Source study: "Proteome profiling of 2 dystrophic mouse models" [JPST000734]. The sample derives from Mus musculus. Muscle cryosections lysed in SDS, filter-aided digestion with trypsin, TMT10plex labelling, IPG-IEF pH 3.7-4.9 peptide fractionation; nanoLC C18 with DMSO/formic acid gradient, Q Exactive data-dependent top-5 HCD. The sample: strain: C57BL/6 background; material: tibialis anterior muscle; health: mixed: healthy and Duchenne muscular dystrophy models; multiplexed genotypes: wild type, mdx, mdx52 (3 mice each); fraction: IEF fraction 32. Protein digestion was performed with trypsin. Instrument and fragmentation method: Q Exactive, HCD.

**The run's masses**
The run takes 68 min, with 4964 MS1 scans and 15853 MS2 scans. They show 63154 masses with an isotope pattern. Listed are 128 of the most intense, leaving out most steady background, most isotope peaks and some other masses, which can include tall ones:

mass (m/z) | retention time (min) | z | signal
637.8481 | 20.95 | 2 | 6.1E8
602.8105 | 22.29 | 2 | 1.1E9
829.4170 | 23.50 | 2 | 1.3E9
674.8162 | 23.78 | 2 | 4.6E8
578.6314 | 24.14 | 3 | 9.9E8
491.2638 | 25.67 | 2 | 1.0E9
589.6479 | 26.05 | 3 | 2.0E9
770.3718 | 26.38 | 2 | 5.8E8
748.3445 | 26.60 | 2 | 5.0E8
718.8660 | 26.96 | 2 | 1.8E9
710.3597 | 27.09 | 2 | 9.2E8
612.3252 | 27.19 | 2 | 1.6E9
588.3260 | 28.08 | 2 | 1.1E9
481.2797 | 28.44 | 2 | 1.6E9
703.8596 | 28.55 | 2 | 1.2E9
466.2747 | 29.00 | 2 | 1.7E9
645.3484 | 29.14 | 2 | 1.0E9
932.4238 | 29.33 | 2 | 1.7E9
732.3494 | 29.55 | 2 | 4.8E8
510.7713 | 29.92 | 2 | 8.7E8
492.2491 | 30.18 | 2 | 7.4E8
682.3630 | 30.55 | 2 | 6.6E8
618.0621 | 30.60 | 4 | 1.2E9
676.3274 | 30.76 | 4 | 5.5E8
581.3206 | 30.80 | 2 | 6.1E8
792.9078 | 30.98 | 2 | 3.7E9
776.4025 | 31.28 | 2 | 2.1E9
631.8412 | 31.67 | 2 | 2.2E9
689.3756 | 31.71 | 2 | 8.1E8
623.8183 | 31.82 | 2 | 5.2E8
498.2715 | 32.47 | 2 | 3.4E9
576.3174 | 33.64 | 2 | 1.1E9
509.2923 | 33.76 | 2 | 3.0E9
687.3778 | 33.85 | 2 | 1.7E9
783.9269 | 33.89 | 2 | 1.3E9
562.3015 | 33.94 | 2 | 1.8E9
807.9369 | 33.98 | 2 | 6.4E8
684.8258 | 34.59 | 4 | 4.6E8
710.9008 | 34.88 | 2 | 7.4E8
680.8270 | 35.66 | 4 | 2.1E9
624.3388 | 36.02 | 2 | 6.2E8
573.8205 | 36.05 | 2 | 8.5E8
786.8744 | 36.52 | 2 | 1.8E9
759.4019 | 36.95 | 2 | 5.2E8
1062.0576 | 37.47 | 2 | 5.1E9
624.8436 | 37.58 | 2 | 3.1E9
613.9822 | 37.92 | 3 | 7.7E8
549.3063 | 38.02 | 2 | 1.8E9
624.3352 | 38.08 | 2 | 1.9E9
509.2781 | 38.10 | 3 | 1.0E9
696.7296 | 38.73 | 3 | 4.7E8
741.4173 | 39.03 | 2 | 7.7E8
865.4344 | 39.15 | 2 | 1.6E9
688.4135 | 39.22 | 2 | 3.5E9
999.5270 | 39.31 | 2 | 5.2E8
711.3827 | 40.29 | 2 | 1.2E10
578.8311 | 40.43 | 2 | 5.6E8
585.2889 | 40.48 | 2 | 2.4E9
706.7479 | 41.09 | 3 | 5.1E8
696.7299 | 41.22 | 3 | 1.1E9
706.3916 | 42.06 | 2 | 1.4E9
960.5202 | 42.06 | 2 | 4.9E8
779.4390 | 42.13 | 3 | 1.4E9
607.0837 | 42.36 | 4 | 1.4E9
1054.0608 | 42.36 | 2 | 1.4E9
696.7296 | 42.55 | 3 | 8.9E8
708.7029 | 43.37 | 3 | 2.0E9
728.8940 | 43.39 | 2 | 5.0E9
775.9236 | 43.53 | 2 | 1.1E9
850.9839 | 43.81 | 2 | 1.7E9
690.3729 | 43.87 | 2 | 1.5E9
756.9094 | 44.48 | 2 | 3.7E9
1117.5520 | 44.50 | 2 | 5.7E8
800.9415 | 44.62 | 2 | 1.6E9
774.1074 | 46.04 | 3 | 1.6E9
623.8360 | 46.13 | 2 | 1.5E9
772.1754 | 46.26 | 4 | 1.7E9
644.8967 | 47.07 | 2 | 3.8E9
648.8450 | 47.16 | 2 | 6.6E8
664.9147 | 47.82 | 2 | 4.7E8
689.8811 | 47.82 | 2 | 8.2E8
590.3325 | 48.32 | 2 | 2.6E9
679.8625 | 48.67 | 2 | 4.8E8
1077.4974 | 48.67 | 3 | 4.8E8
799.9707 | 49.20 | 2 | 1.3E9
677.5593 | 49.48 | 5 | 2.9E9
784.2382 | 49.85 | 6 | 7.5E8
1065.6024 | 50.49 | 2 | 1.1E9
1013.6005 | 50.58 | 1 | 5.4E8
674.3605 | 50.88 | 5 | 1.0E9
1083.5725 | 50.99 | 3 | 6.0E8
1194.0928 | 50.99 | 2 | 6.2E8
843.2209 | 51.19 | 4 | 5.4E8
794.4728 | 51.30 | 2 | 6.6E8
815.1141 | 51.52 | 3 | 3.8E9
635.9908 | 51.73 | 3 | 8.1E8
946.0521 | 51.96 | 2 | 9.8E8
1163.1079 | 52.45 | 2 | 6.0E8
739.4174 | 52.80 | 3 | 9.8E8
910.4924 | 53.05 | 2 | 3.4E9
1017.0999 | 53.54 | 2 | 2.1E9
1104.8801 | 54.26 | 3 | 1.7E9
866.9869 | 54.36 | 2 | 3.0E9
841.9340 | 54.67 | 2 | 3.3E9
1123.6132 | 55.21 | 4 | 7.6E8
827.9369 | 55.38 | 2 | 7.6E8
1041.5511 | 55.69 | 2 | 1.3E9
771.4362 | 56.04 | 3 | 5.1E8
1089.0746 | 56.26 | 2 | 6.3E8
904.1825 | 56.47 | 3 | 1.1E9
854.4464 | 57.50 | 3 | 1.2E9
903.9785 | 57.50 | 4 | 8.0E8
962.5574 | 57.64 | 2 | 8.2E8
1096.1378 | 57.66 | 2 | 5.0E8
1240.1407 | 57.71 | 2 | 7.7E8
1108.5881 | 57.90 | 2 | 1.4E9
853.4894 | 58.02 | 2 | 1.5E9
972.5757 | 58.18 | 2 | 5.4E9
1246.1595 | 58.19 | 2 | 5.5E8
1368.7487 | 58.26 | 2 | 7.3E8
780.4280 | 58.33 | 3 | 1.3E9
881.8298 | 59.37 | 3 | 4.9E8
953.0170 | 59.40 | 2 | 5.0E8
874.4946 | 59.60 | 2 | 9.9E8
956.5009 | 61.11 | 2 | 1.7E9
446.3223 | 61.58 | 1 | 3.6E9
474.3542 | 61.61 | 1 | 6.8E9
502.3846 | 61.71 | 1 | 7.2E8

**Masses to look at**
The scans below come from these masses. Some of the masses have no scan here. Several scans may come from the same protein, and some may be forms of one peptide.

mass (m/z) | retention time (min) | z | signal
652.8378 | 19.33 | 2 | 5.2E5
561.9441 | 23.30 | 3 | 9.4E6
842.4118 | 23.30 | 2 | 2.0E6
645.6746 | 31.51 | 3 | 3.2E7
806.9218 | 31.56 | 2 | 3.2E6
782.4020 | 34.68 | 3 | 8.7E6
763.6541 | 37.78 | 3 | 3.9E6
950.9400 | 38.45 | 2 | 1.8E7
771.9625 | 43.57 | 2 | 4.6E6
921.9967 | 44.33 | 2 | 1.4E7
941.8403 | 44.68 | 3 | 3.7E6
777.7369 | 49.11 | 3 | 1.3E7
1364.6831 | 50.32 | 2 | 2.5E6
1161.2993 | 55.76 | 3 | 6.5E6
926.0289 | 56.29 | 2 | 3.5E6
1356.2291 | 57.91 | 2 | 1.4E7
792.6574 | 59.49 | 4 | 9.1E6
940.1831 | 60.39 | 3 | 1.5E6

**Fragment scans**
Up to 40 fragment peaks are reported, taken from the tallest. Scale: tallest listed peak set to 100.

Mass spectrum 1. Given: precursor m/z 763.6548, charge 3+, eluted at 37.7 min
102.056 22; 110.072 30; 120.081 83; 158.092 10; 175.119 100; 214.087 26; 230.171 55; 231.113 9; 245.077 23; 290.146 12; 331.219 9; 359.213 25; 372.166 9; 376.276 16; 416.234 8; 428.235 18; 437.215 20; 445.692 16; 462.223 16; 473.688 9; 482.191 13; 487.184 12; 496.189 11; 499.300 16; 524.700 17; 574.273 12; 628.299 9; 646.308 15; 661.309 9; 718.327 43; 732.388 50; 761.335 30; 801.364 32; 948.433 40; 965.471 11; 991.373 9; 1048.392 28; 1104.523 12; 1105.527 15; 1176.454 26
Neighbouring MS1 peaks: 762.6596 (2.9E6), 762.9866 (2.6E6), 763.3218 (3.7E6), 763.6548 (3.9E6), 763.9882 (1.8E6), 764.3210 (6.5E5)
Peptide candidates:
1. (+229.16)-ECPSDECGAGVFM(+15.99)GSHFDR - good, 90%
Source protein: Ubiquitin-ribosomal protein eS31 fusion protein (Rps27a, P62983)
Peak identities:
mz,ion
175.119,y1
290.146,y2
437.215,y3
574.273,y4
661.309,y5
718.327,y6
359.213,b1
462.223,b2
646.308,b4
761.335,b5
158.092,y1-NH3
801.364,y7-CH4SO
948.433,y8-CH4SO
1104.523,y10-CH4SO
628.299,b4-H2O
331.219,a1
245.077,internal DE
372.166,internal SHF
102.056,imm(E)
110.072,imm(H)
120.081,imm(F)
230.171,tag ion
1105.527,y10-CH4SO+i

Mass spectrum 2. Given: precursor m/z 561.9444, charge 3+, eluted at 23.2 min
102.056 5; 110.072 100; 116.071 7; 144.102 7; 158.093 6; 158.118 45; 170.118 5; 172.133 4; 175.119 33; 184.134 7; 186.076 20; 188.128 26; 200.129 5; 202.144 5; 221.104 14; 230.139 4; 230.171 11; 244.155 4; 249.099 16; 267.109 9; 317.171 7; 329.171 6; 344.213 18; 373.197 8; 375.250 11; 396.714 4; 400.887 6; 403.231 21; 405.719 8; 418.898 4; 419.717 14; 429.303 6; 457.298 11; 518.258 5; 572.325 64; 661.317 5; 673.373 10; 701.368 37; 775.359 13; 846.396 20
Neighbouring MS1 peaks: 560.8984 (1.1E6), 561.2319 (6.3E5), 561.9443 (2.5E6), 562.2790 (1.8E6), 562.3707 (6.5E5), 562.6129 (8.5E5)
Peptide candidates:
1. (+229.16)-NIDEHANE(+14.02)DVER - good, 90%
Source protein: Ras-related protein Rab-10 (Rab10, P61027)
Peak identities:
mz,ion
175.119,y1
403.231,y3
518.258,y4
661.317,y5
775.359,y6
846.396,y7
344.213,b1
457.298,b2
572.325,b3
701.368,b4
419.717,b5(2+)
158.093,y1-NH3
429.303,a2
673.373,a4
249.099,internal EH-H2O
267.109,internal EH
102.056,imm(E)
110.072,imm(H)
230.171,tag ion

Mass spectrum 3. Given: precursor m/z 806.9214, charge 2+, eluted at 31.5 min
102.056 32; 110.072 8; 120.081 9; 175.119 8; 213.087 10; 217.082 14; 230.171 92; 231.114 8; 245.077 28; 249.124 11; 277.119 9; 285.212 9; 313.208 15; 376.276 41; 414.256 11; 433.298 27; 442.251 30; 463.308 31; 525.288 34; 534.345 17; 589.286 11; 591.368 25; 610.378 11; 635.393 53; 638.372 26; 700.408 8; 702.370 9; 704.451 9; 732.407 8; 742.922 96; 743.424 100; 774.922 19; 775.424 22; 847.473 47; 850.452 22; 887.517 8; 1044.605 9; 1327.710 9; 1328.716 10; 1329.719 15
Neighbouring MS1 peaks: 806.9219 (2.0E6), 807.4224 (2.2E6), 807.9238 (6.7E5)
Peptide candidates:
1. (+229.16)-M(+15.99)EM(+15.99)LPDTTGK(+229.16) - firm, 99%
Source protein: Synaptopodin-2 (Synpo2, Q91YE8)
Peak identities:
mz,ion
376.276,y1
433.298,y2
534.345,y3
635.393,y4
847.473,y6
732.407,y5-H2O
442.251,b2-CH4SO
589.286,b3-CH4SO
702.370,b4-CH4SO
774.922,precursor-CH4SO(2+)
102.056,imm(E)
230.171,tag ion
775.424,precursor-CH4SO(2+)+i

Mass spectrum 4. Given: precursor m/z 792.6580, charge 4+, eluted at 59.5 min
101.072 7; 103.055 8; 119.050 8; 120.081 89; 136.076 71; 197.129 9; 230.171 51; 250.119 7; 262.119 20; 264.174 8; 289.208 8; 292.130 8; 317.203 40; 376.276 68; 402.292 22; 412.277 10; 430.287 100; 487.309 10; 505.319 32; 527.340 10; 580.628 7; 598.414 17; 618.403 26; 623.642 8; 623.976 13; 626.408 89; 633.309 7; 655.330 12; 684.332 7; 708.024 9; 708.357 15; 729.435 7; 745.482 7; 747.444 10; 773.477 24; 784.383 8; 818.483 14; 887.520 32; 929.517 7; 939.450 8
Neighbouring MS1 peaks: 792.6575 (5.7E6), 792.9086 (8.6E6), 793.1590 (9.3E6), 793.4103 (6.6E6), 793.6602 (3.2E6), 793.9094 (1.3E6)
Peptide candidates:
1. (+229.16)-SIPVFNYQLYFQEPGVAEAELEK(+229.16) and a calcium ion in place of two protons (+37.947 Da), position not fixed by the fragments - good, 90%
Source protein: Bifunctional epoxide hydrolase 2 (Ephx2, P34914)
Peak identities:
mz,ion
376.276,y1
505.319,y2
618.403,y3
747.444,y4
818.483,y5
317.203,b1
430.287,b2
527.340,b3
626.408,b4
773.477,b5
887.520,b6
487.309,y2-H2O
729.435,y4-H2O
929.517,y6-H2O
412.277,b2-H2O
289.208,a1
402.292,a2
598.414,a4
745.482,a5
197.129,internal PV
262.119,internal FN
292.130,internal YQ
101.072,imm(Q)
120.081,imm(F)
136.076,imm(Y)
230.171,tag ion

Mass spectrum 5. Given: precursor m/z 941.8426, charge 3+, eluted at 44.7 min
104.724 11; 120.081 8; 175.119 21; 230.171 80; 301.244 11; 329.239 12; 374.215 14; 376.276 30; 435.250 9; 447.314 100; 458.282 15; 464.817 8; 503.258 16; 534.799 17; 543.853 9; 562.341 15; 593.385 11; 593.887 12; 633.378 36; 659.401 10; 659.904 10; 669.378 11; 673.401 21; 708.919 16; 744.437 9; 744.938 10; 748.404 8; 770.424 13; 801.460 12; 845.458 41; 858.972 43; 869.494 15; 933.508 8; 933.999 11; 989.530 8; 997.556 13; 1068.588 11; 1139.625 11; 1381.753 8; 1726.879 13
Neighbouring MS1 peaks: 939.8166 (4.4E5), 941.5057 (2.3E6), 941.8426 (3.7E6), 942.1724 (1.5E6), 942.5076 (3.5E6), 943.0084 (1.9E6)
Peptide candidates:
1. (+229.16)-VELK(+229.16)GTVC(+57.02)AANDFNPDADAK(+229.16) as its M+1 isotope - firm, 99%
Source protein: Annexin A6 (Anxa6, P14824)
Peak identities:
mz,ion
376.276,y1
447.314,y2
562.341,y3
633.378,y4
748.404,y5
845.458,y6
329.239,b1
458.282,b2
464.817,b4(2+)
543.853,b6(2+)
593.385,b7(2+)
673.401,b8(2+)
708.919,b9(2+)
744.437,b10(2+)
801.460,b11(2+)
858.972,b12(2+)
989.530,b14(2+)
301.244,a1
120.081,imm(F)
230.171,tag ion
593.887,b7(2+)+i
744.938,b10(2+)+i

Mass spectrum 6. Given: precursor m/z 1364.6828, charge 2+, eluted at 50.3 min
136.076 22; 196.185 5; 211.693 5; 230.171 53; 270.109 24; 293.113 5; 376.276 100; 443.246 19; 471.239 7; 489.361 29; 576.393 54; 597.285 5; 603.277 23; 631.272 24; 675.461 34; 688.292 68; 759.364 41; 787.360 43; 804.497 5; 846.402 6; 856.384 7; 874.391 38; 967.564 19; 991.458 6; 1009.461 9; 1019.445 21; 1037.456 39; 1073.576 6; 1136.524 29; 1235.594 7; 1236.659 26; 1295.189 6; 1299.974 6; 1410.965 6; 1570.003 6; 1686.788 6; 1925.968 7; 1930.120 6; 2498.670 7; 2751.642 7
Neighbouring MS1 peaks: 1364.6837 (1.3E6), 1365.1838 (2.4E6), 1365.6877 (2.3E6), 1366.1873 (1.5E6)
Peptide candidates:
1. (+229.16)-D(-18.01)GSC(+57.02)GVSYVVQEPGDYEVSIK(+229.16) - tentative, 60%
2. (+229.16)-DGS(-18.01)C(+57.02)GVSYVVQEPGDYEVSIK(+229.16) - speculative, 30%
Too few site-determining ions to place the modification firmly.
Source protein: Filamin-C (Flnc, Q8VHX6)
Peak identities (first sequence):
mz,ion
376.276,y1
489.361,y2
576.393,y3
675.461,y4
804.497,y5
967.564,y6
1236.659,y9
471.239,b3
631.272,b4
688.292,b5
787.360,b6
874.391,b7
1037.456,b8
1136.524,b9
1235.594,b10
856.384,b7-H2O
1019.445,b8-H2O
443.246,a3
603.277,a4
759.364,a6
846.402,a7
1009.461,a8
270.109,internal PGD
293.113,internal YE
136.076,imm(Y)
230.171,tag ion

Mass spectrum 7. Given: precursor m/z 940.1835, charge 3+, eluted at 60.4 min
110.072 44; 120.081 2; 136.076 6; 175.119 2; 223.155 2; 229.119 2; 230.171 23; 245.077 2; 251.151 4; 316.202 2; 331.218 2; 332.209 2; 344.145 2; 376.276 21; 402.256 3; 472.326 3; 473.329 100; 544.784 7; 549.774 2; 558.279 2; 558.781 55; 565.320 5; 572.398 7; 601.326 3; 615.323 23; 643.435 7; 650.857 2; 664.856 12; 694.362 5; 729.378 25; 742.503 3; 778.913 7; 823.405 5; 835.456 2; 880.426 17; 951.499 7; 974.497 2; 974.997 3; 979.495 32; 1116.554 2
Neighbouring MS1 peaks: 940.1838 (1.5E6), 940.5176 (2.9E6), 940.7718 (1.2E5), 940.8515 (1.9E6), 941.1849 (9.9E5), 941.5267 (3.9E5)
Peptide candidates:
1. (+229.16)-TAYEEGVHLVEVLYDEVAVPK(+229.16) - firm, 99%
Source protein: Filamin-C (Flnc, Q8VHX6)
Peak identities:
mz,ion
376.276,y1
473.329,y2
572.398,y3
643.435,y4
742.503,y5
331.218,b1
402.256,b2
565.320,b3
694.362,b4
823.405,b5
880.426,b6
979.495,b7
1116.554,b8
558.781,b8(2+)
615.323,b9(2+)
664.856,b10(2+)
729.378,b11(2+)
778.913,b12(2+)
835.456,b13(2+)
974.497,b15(2+)
549.774,b8-H2O(2+)
951.499,a7
223.155,internal HL-CO
229.119,internal VE
245.077,internal DE
251.151,internal HL
344.145,internal DEV
110.072,imm(H)
136.076,imm(Y)
230.171,tag ion
974.997,b15(2+)+i

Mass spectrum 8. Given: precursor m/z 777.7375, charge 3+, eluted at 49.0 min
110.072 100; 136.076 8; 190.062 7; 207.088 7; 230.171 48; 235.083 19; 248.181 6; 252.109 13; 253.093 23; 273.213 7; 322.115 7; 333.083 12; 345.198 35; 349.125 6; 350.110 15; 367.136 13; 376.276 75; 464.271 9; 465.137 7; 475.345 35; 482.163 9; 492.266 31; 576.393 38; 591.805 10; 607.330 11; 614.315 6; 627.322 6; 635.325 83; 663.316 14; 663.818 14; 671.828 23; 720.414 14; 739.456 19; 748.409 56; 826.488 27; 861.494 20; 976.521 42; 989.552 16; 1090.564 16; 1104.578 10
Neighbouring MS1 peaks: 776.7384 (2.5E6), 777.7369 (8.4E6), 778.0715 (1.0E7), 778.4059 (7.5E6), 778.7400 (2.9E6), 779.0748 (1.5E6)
Peptide candidates:
1. (+229.16)-DFE(+14.02)IIDNHDYSYTVK(+229.16) - good, 90%
Source protein: Filamin-C (Flnc, Q8VHX6)
Peak identities:
mz,ion
376.276,y1
475.345,y2
576.393,y3
739.456,y4
826.488,y5
989.552,y6
1104.578,y7
345.198,b1
492.266,b2
635.325,b3
748.409,b4
861.494,b5
976.521,b6
1090.564,b7
614.315,b8(2+)
671.828,b9(2+)
663.316,b9-NH3(2+)
464.271,a2
607.330,a3
720.414,a4
252.109,internal NH
253.093,internal HD
367.136,internal DNH
482.163,internal DNHD
110.072,imm(H)
136.076,imm(Y)
230.171,tag ion
663.818,b9-NH3(2+)+i

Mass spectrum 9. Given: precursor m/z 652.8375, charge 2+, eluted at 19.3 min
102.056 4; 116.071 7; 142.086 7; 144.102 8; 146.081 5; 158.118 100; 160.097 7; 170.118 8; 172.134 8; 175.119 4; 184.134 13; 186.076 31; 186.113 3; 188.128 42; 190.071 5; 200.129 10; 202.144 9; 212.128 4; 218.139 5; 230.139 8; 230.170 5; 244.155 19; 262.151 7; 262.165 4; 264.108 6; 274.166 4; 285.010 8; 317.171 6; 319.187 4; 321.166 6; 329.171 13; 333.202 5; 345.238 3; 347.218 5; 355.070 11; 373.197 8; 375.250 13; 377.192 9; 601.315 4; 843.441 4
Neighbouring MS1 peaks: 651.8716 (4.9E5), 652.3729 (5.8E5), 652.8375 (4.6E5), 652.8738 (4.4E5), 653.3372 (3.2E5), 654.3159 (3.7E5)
Peptide candidates:
1. (+229.16)-NQELEAESR - good, 90%
Source protein: Protein CASP (Cux1, P70403)
Peak identities:
mz,ion
175.119,y1
262.151,y2
601.315,b3
843.441,b5
102.056,imm(E)
230.170,tag ion

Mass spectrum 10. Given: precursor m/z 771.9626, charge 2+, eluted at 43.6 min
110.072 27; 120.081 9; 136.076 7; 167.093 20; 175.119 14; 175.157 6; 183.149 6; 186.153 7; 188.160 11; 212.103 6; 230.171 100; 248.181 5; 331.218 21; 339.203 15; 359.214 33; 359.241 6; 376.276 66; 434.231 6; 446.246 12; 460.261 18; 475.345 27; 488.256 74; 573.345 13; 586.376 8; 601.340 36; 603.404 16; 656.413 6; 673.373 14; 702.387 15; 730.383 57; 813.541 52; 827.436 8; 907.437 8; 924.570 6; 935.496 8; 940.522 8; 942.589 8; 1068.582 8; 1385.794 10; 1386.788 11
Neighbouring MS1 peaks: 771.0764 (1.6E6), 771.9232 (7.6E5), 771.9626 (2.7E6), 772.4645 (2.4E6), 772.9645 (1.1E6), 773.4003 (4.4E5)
Peptide candidates:
1. (+229.16)-EEIEPLQVK(+229.16) - firm, 99%
Source protein: Dystonin (Dst, Q91ZU6)
Peak identities:
mz,ion
376.276,y1
475.345,y2
603.404,y3
813.541,y5
942.589,y6
359.214,b1
488.256,b2
601.340,b3
730.383,b4
827.436,b5
940.522,b6
1068.582,b7
586.376,y3-NH3
924.570,y6-H2O
331.218,a1
460.261,a2
573.345,a3
702.387,a4
339.203,internal PLQ
230.171,tag ion

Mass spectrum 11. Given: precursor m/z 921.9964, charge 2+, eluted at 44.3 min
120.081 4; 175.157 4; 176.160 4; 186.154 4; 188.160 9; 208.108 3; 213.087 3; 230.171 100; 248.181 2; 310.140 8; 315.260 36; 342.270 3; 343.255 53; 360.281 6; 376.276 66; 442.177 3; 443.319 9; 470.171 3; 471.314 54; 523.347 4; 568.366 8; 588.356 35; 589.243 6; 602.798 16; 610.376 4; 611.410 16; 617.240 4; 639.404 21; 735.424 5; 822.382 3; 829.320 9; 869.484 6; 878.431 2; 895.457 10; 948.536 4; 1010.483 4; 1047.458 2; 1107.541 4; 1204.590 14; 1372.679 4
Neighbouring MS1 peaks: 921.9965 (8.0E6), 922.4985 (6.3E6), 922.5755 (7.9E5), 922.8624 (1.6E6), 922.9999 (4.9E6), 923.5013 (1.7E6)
Peptide candidates:
1. (+229.16)-IQPAPPDC(+57.02)FPDK(+229.16) - firm, 99%
Source protein: Filamin-C (Flnc, Q8VHX6)
Peak identities:
mz,ion
376.276,y1
588.356,y3
735.424,y4
895.457,y5
1010.483,y6
1107.541,y7
1204.590,y8
602.798,y8(2+)
1372.679,y10
343.255,b1
471.314,b2
568.366,b3
639.404,b4
948.536,b7
878.431,y5-NH3
315.260,a1
443.319,a2
611.410,a4
213.087,internal PD
310.140,internal PPD
470.171,internal PPDC(+57.02)
617.240,internal PPDC(+57.02)F
120.081,imm(F)
230.171,tag ion

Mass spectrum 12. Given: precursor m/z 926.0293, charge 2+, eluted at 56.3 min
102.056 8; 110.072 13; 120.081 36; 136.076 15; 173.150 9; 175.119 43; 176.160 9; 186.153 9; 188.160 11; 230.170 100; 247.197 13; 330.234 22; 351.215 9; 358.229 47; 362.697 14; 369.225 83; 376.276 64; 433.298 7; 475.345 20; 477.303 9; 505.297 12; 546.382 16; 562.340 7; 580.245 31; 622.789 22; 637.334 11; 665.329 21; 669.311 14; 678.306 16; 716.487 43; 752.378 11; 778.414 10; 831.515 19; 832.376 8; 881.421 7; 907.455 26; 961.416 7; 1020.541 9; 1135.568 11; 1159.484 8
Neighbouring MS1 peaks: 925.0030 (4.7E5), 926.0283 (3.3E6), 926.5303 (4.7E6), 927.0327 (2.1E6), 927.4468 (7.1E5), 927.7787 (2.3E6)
Peptide candidates:
1. (+229.16)-QFC(+57.02)LELN(+0.98)GLAVK(+229.16) - firm, 99%
Source protein: MOB-like protein phocein (Mob4, Q6PEB6)
Peak identities:
mz,ion
376.276,y1
475.345,y2
546.382,y3
716.487,y5
831.515,y6
358.229,b1
505.297,b2
665.329,b3
778.414,b4
907.455,b5
1020.541,b6
1135.568,b7
330.234,a1
477.303,a2
637.334,a3
102.056,imm(E)
120.081,imm(F)
230.170,tag ion

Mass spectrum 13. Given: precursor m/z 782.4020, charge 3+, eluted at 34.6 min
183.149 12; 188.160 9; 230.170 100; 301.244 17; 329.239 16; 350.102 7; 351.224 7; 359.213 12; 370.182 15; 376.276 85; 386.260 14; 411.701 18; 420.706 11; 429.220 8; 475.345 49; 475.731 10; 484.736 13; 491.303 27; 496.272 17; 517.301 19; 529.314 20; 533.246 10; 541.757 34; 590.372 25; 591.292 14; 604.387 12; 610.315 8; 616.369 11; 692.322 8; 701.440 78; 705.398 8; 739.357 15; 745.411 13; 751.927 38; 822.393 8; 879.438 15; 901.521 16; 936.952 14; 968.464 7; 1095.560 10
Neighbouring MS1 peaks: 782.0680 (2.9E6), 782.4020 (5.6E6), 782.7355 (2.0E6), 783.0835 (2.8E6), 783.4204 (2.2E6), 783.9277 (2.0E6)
Peptide candidates:
1. (+229.16)-EHGGETQNVSDM(+15.99)IPLDK(+229.16) as its M+1 isotope - firm, 99%
Source protein: Dystonin (Dst, Q91ZU6)
Peak identities:
mz,ion
376.276,y1
491.303,y2
604.387,y3
701.440,y4
351.224,y4(2+)
359.213,b1
496.272,b2
610.315,b4
739.357,b5
370.182,b5(2+)
420.706,b6(2+)
968.464,b7
484.736,b7(2+)
541.757,b8(2+)
591.292,b9(2+)
692.322,b11(2+)
411.701,b6-H2O(2+)
475.731,b7-H2O(2+)
533.246,b8-NH3(2+)
350.102,internal SDM(+15.99)
230.170,tag ion

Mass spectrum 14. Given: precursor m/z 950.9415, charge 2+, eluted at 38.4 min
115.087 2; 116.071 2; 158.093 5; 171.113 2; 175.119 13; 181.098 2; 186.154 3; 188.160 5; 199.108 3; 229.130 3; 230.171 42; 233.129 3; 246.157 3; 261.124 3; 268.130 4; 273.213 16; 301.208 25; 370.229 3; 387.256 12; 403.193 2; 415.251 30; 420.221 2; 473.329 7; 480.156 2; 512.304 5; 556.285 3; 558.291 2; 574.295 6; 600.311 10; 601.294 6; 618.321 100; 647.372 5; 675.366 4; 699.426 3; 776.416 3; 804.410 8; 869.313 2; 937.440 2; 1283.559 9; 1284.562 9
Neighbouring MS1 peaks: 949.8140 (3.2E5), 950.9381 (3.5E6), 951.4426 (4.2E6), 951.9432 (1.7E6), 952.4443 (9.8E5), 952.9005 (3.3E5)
Peptide candidates:
1. (+229.16)-ANPYEC(+57.02)GFDPTSSAR - firm, 99%
Source protein: NADH-ubiquinone oxidoreductase chain 3 (mt-Nd3, P03899)
Peak identities:
mz,ion
175.119,y1
246.157,y2
420.221,y4
618.321,y6
937.440,y9
301.208,b1
415.251,b2
512.304,b3
675.366,b4
804.410,b5
1283.559,b9
158.093,y1-NH3
229.130,y2-NH3
403.193,y4-NH3
600.311,y6-H2O
601.294,y6-NH3
273.213,a1
387.256,a2
647.372,a4
776.416,a5
171.113,internal PT-CO
181.098,internal PT-H2O
199.108,internal PT
233.129,internal PY-CO
261.124,internal PY
480.156,internal C(+57.02)GFD
230.171,tag ion
1284.562,b9+i

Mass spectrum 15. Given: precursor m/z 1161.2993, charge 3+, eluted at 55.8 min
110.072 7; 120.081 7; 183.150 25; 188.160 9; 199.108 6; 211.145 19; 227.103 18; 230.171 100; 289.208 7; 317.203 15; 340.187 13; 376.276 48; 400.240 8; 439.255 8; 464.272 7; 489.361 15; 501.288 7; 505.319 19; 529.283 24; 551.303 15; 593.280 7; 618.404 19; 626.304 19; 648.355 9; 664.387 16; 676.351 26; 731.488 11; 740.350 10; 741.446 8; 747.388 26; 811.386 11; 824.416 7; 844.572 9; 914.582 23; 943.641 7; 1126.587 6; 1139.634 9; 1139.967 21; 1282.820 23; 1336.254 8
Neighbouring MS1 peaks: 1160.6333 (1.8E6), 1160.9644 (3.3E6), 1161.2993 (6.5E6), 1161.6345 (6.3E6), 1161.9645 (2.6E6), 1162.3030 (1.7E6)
Peptide candidates:
1. (+229.16)-SM(+15.99)EFAPSEGAGTQDSTK(+229.16)PLEVLLLEK(+229.16) as its M+1 isotope - good, 90%
Source protein: Protein CASP (Cux1, P70403)
Peak identities:
mz,ion
376.276,y1
505.319,y2
618.404,y3
731.488,y4
844.572,y5
943.641,y6
1282.820,y9
914.582,y12(2+)
317.203,b1
593.280,b3
740.350,b4
811.386,b5
400.240,b2-CH4SO
529.283,b3-CH4SO
676.351,b4-CH4SO
747.388,b5-CH4SO
289.208,a1
1139.634,precursor-CH4SO(3+)
340.187,internal PLE
439.255,internal PLEV
120.081,imm(F)
230.171,tag ion
1139.967,precursor-CH4SO(3+)+i

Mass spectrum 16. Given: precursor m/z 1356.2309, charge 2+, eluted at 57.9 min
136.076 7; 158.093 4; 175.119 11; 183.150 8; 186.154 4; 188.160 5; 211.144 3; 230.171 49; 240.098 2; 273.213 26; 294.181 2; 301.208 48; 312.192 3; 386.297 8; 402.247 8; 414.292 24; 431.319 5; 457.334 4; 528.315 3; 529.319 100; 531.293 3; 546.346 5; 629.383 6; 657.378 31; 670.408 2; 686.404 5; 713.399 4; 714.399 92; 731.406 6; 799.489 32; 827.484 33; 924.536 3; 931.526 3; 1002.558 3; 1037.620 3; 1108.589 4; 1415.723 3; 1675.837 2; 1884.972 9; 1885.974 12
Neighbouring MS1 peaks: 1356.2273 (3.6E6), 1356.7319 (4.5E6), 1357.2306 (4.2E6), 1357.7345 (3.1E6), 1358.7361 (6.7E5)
Peptide candidates:
1. (+229.16)-ALDQGIPITSASYYATVSLEQVR - firm, 99%
Source protein: Queuosine 5'-phosphate N-glycosylase/hydrolase (QNG1, G3X8U3)
Peak identities:
mz,ion
175.119,y1
402.247,y3
531.293,y4
731.406,y6
931.526,y8
1002.558,y9
1415.723,y12
1884.972,y17
301.208,b1
414.292,b2
529.319,b3
657.378,b4
714.399,b5
827.484,b6
924.536,b7
1037.620,b8
158.093,y1-NH3
713.399,y6-H2O
273.213,a1
386.297,a2
629.383,a4
686.404,a5
799.489,a6
183.150,internal IP-CO
211.144,internal IP
294.181,internal PIT-H2O
312.192,internal PIT
136.076,imm(Y)
230.171,tag ion
1885.974,y17+i

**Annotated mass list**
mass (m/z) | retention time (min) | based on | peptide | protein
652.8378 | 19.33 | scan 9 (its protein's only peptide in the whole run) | (+229.16)-NQELEAESR | Cux1 (rests on one peptide)
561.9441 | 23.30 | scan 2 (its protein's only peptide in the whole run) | (+229.16)-NIDEHANE(+14.02)DVER | Rab10 (rests on one peptide)
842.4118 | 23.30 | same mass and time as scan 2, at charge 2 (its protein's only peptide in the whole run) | (+229.16)-NIDEHANE(+14.02)DVER | Rab10 (rests on one peptide)
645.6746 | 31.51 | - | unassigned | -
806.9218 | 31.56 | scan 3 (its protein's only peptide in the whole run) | (+229.16)-M(+15.99)EM(+15.99)LPDTTGK(+229.16) | Synpo2 (rests on one peptide)
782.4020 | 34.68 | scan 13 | (+229.16)-EHGGETQNVSDM(+15.99)IPLDK(+229.16) as its M+1 isotope | Dst
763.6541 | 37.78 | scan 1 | (+229.16)-ECPSDECGAGVFM(+15.99)GSHFDR | Rps27a
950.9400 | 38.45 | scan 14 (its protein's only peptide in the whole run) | (+229.16)-ANPYEC(+57.02)GFDPTSSAR | mt-Nd3 (rests on one peptide)
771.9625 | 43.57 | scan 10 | (+229.16)-EEIEPLQVK(+229.16) | Dst
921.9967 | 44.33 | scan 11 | (+229.16)-IQPAPPDC(+57.02)FPDK(+229.16) | Flnc
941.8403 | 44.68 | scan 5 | (+229.16)-VELK(+229.16)GTVC(+57.02)AANDFNPDADAK(+229.16) as its M+1 isotope | Anxa6
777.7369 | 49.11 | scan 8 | (+229.16)-DFE(+14.02)IIDNHDYSYTVK(+229.16) | Flnc
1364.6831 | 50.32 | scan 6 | (+229.16)-D(-18.01)GSC(+57.02)GVSYVVQEPGDYEVSIK(+229.16) (site uncertain) | Flnc
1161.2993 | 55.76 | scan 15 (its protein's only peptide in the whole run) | (+229.16)-SM(+15.99)EFAPSEGAGTQDSTK(+229.16)PLEVLLLEK(+229.16) as its M+1 isotope | Cux1 (rests on one peptide)
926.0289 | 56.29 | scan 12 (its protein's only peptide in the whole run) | (+229.16)-QFC(+57.02)LELN(+0.98)GLAVK(+229.16) | Mob4 (rests on one peptide)
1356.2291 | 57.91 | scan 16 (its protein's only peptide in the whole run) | (+229.16)-ALDQGIPITSASYYATVSLEQVR | QNG1 (rests on one peptide)
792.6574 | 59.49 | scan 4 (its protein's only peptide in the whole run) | (+229.16)-SIPVFNYQLYFQEPGVAEAELEK(+229.16) and a calcium ion in place of two protons (+37.947 Da), position not fixed by the fragments | Ephx2 (rests on one peptide)
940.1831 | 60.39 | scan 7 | (+229.16)-TAYEEGVHLVEVLYDEVAVPK(+229.16) | Flnc

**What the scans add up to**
- Scans 6, 7, 8 and 11: 4 peptides of Filamin-C (Flnc, Q8VHX6). These scans cover residues 659-670, 918-932, 1318-1338 and 2367-2387 of its 2726 residues.
- Scans 9 and 15: 2 peptides of Protein CASP (Cux1, P70403). These scans cover residues 374-399 and 516-524 of its 678 residues.
- Scans 10 and 13: 2 peptides of Dystonin (Dst, Q91ZU6). These scans cover residues 2610-2626 and 5261-5269 of its 7393 residues.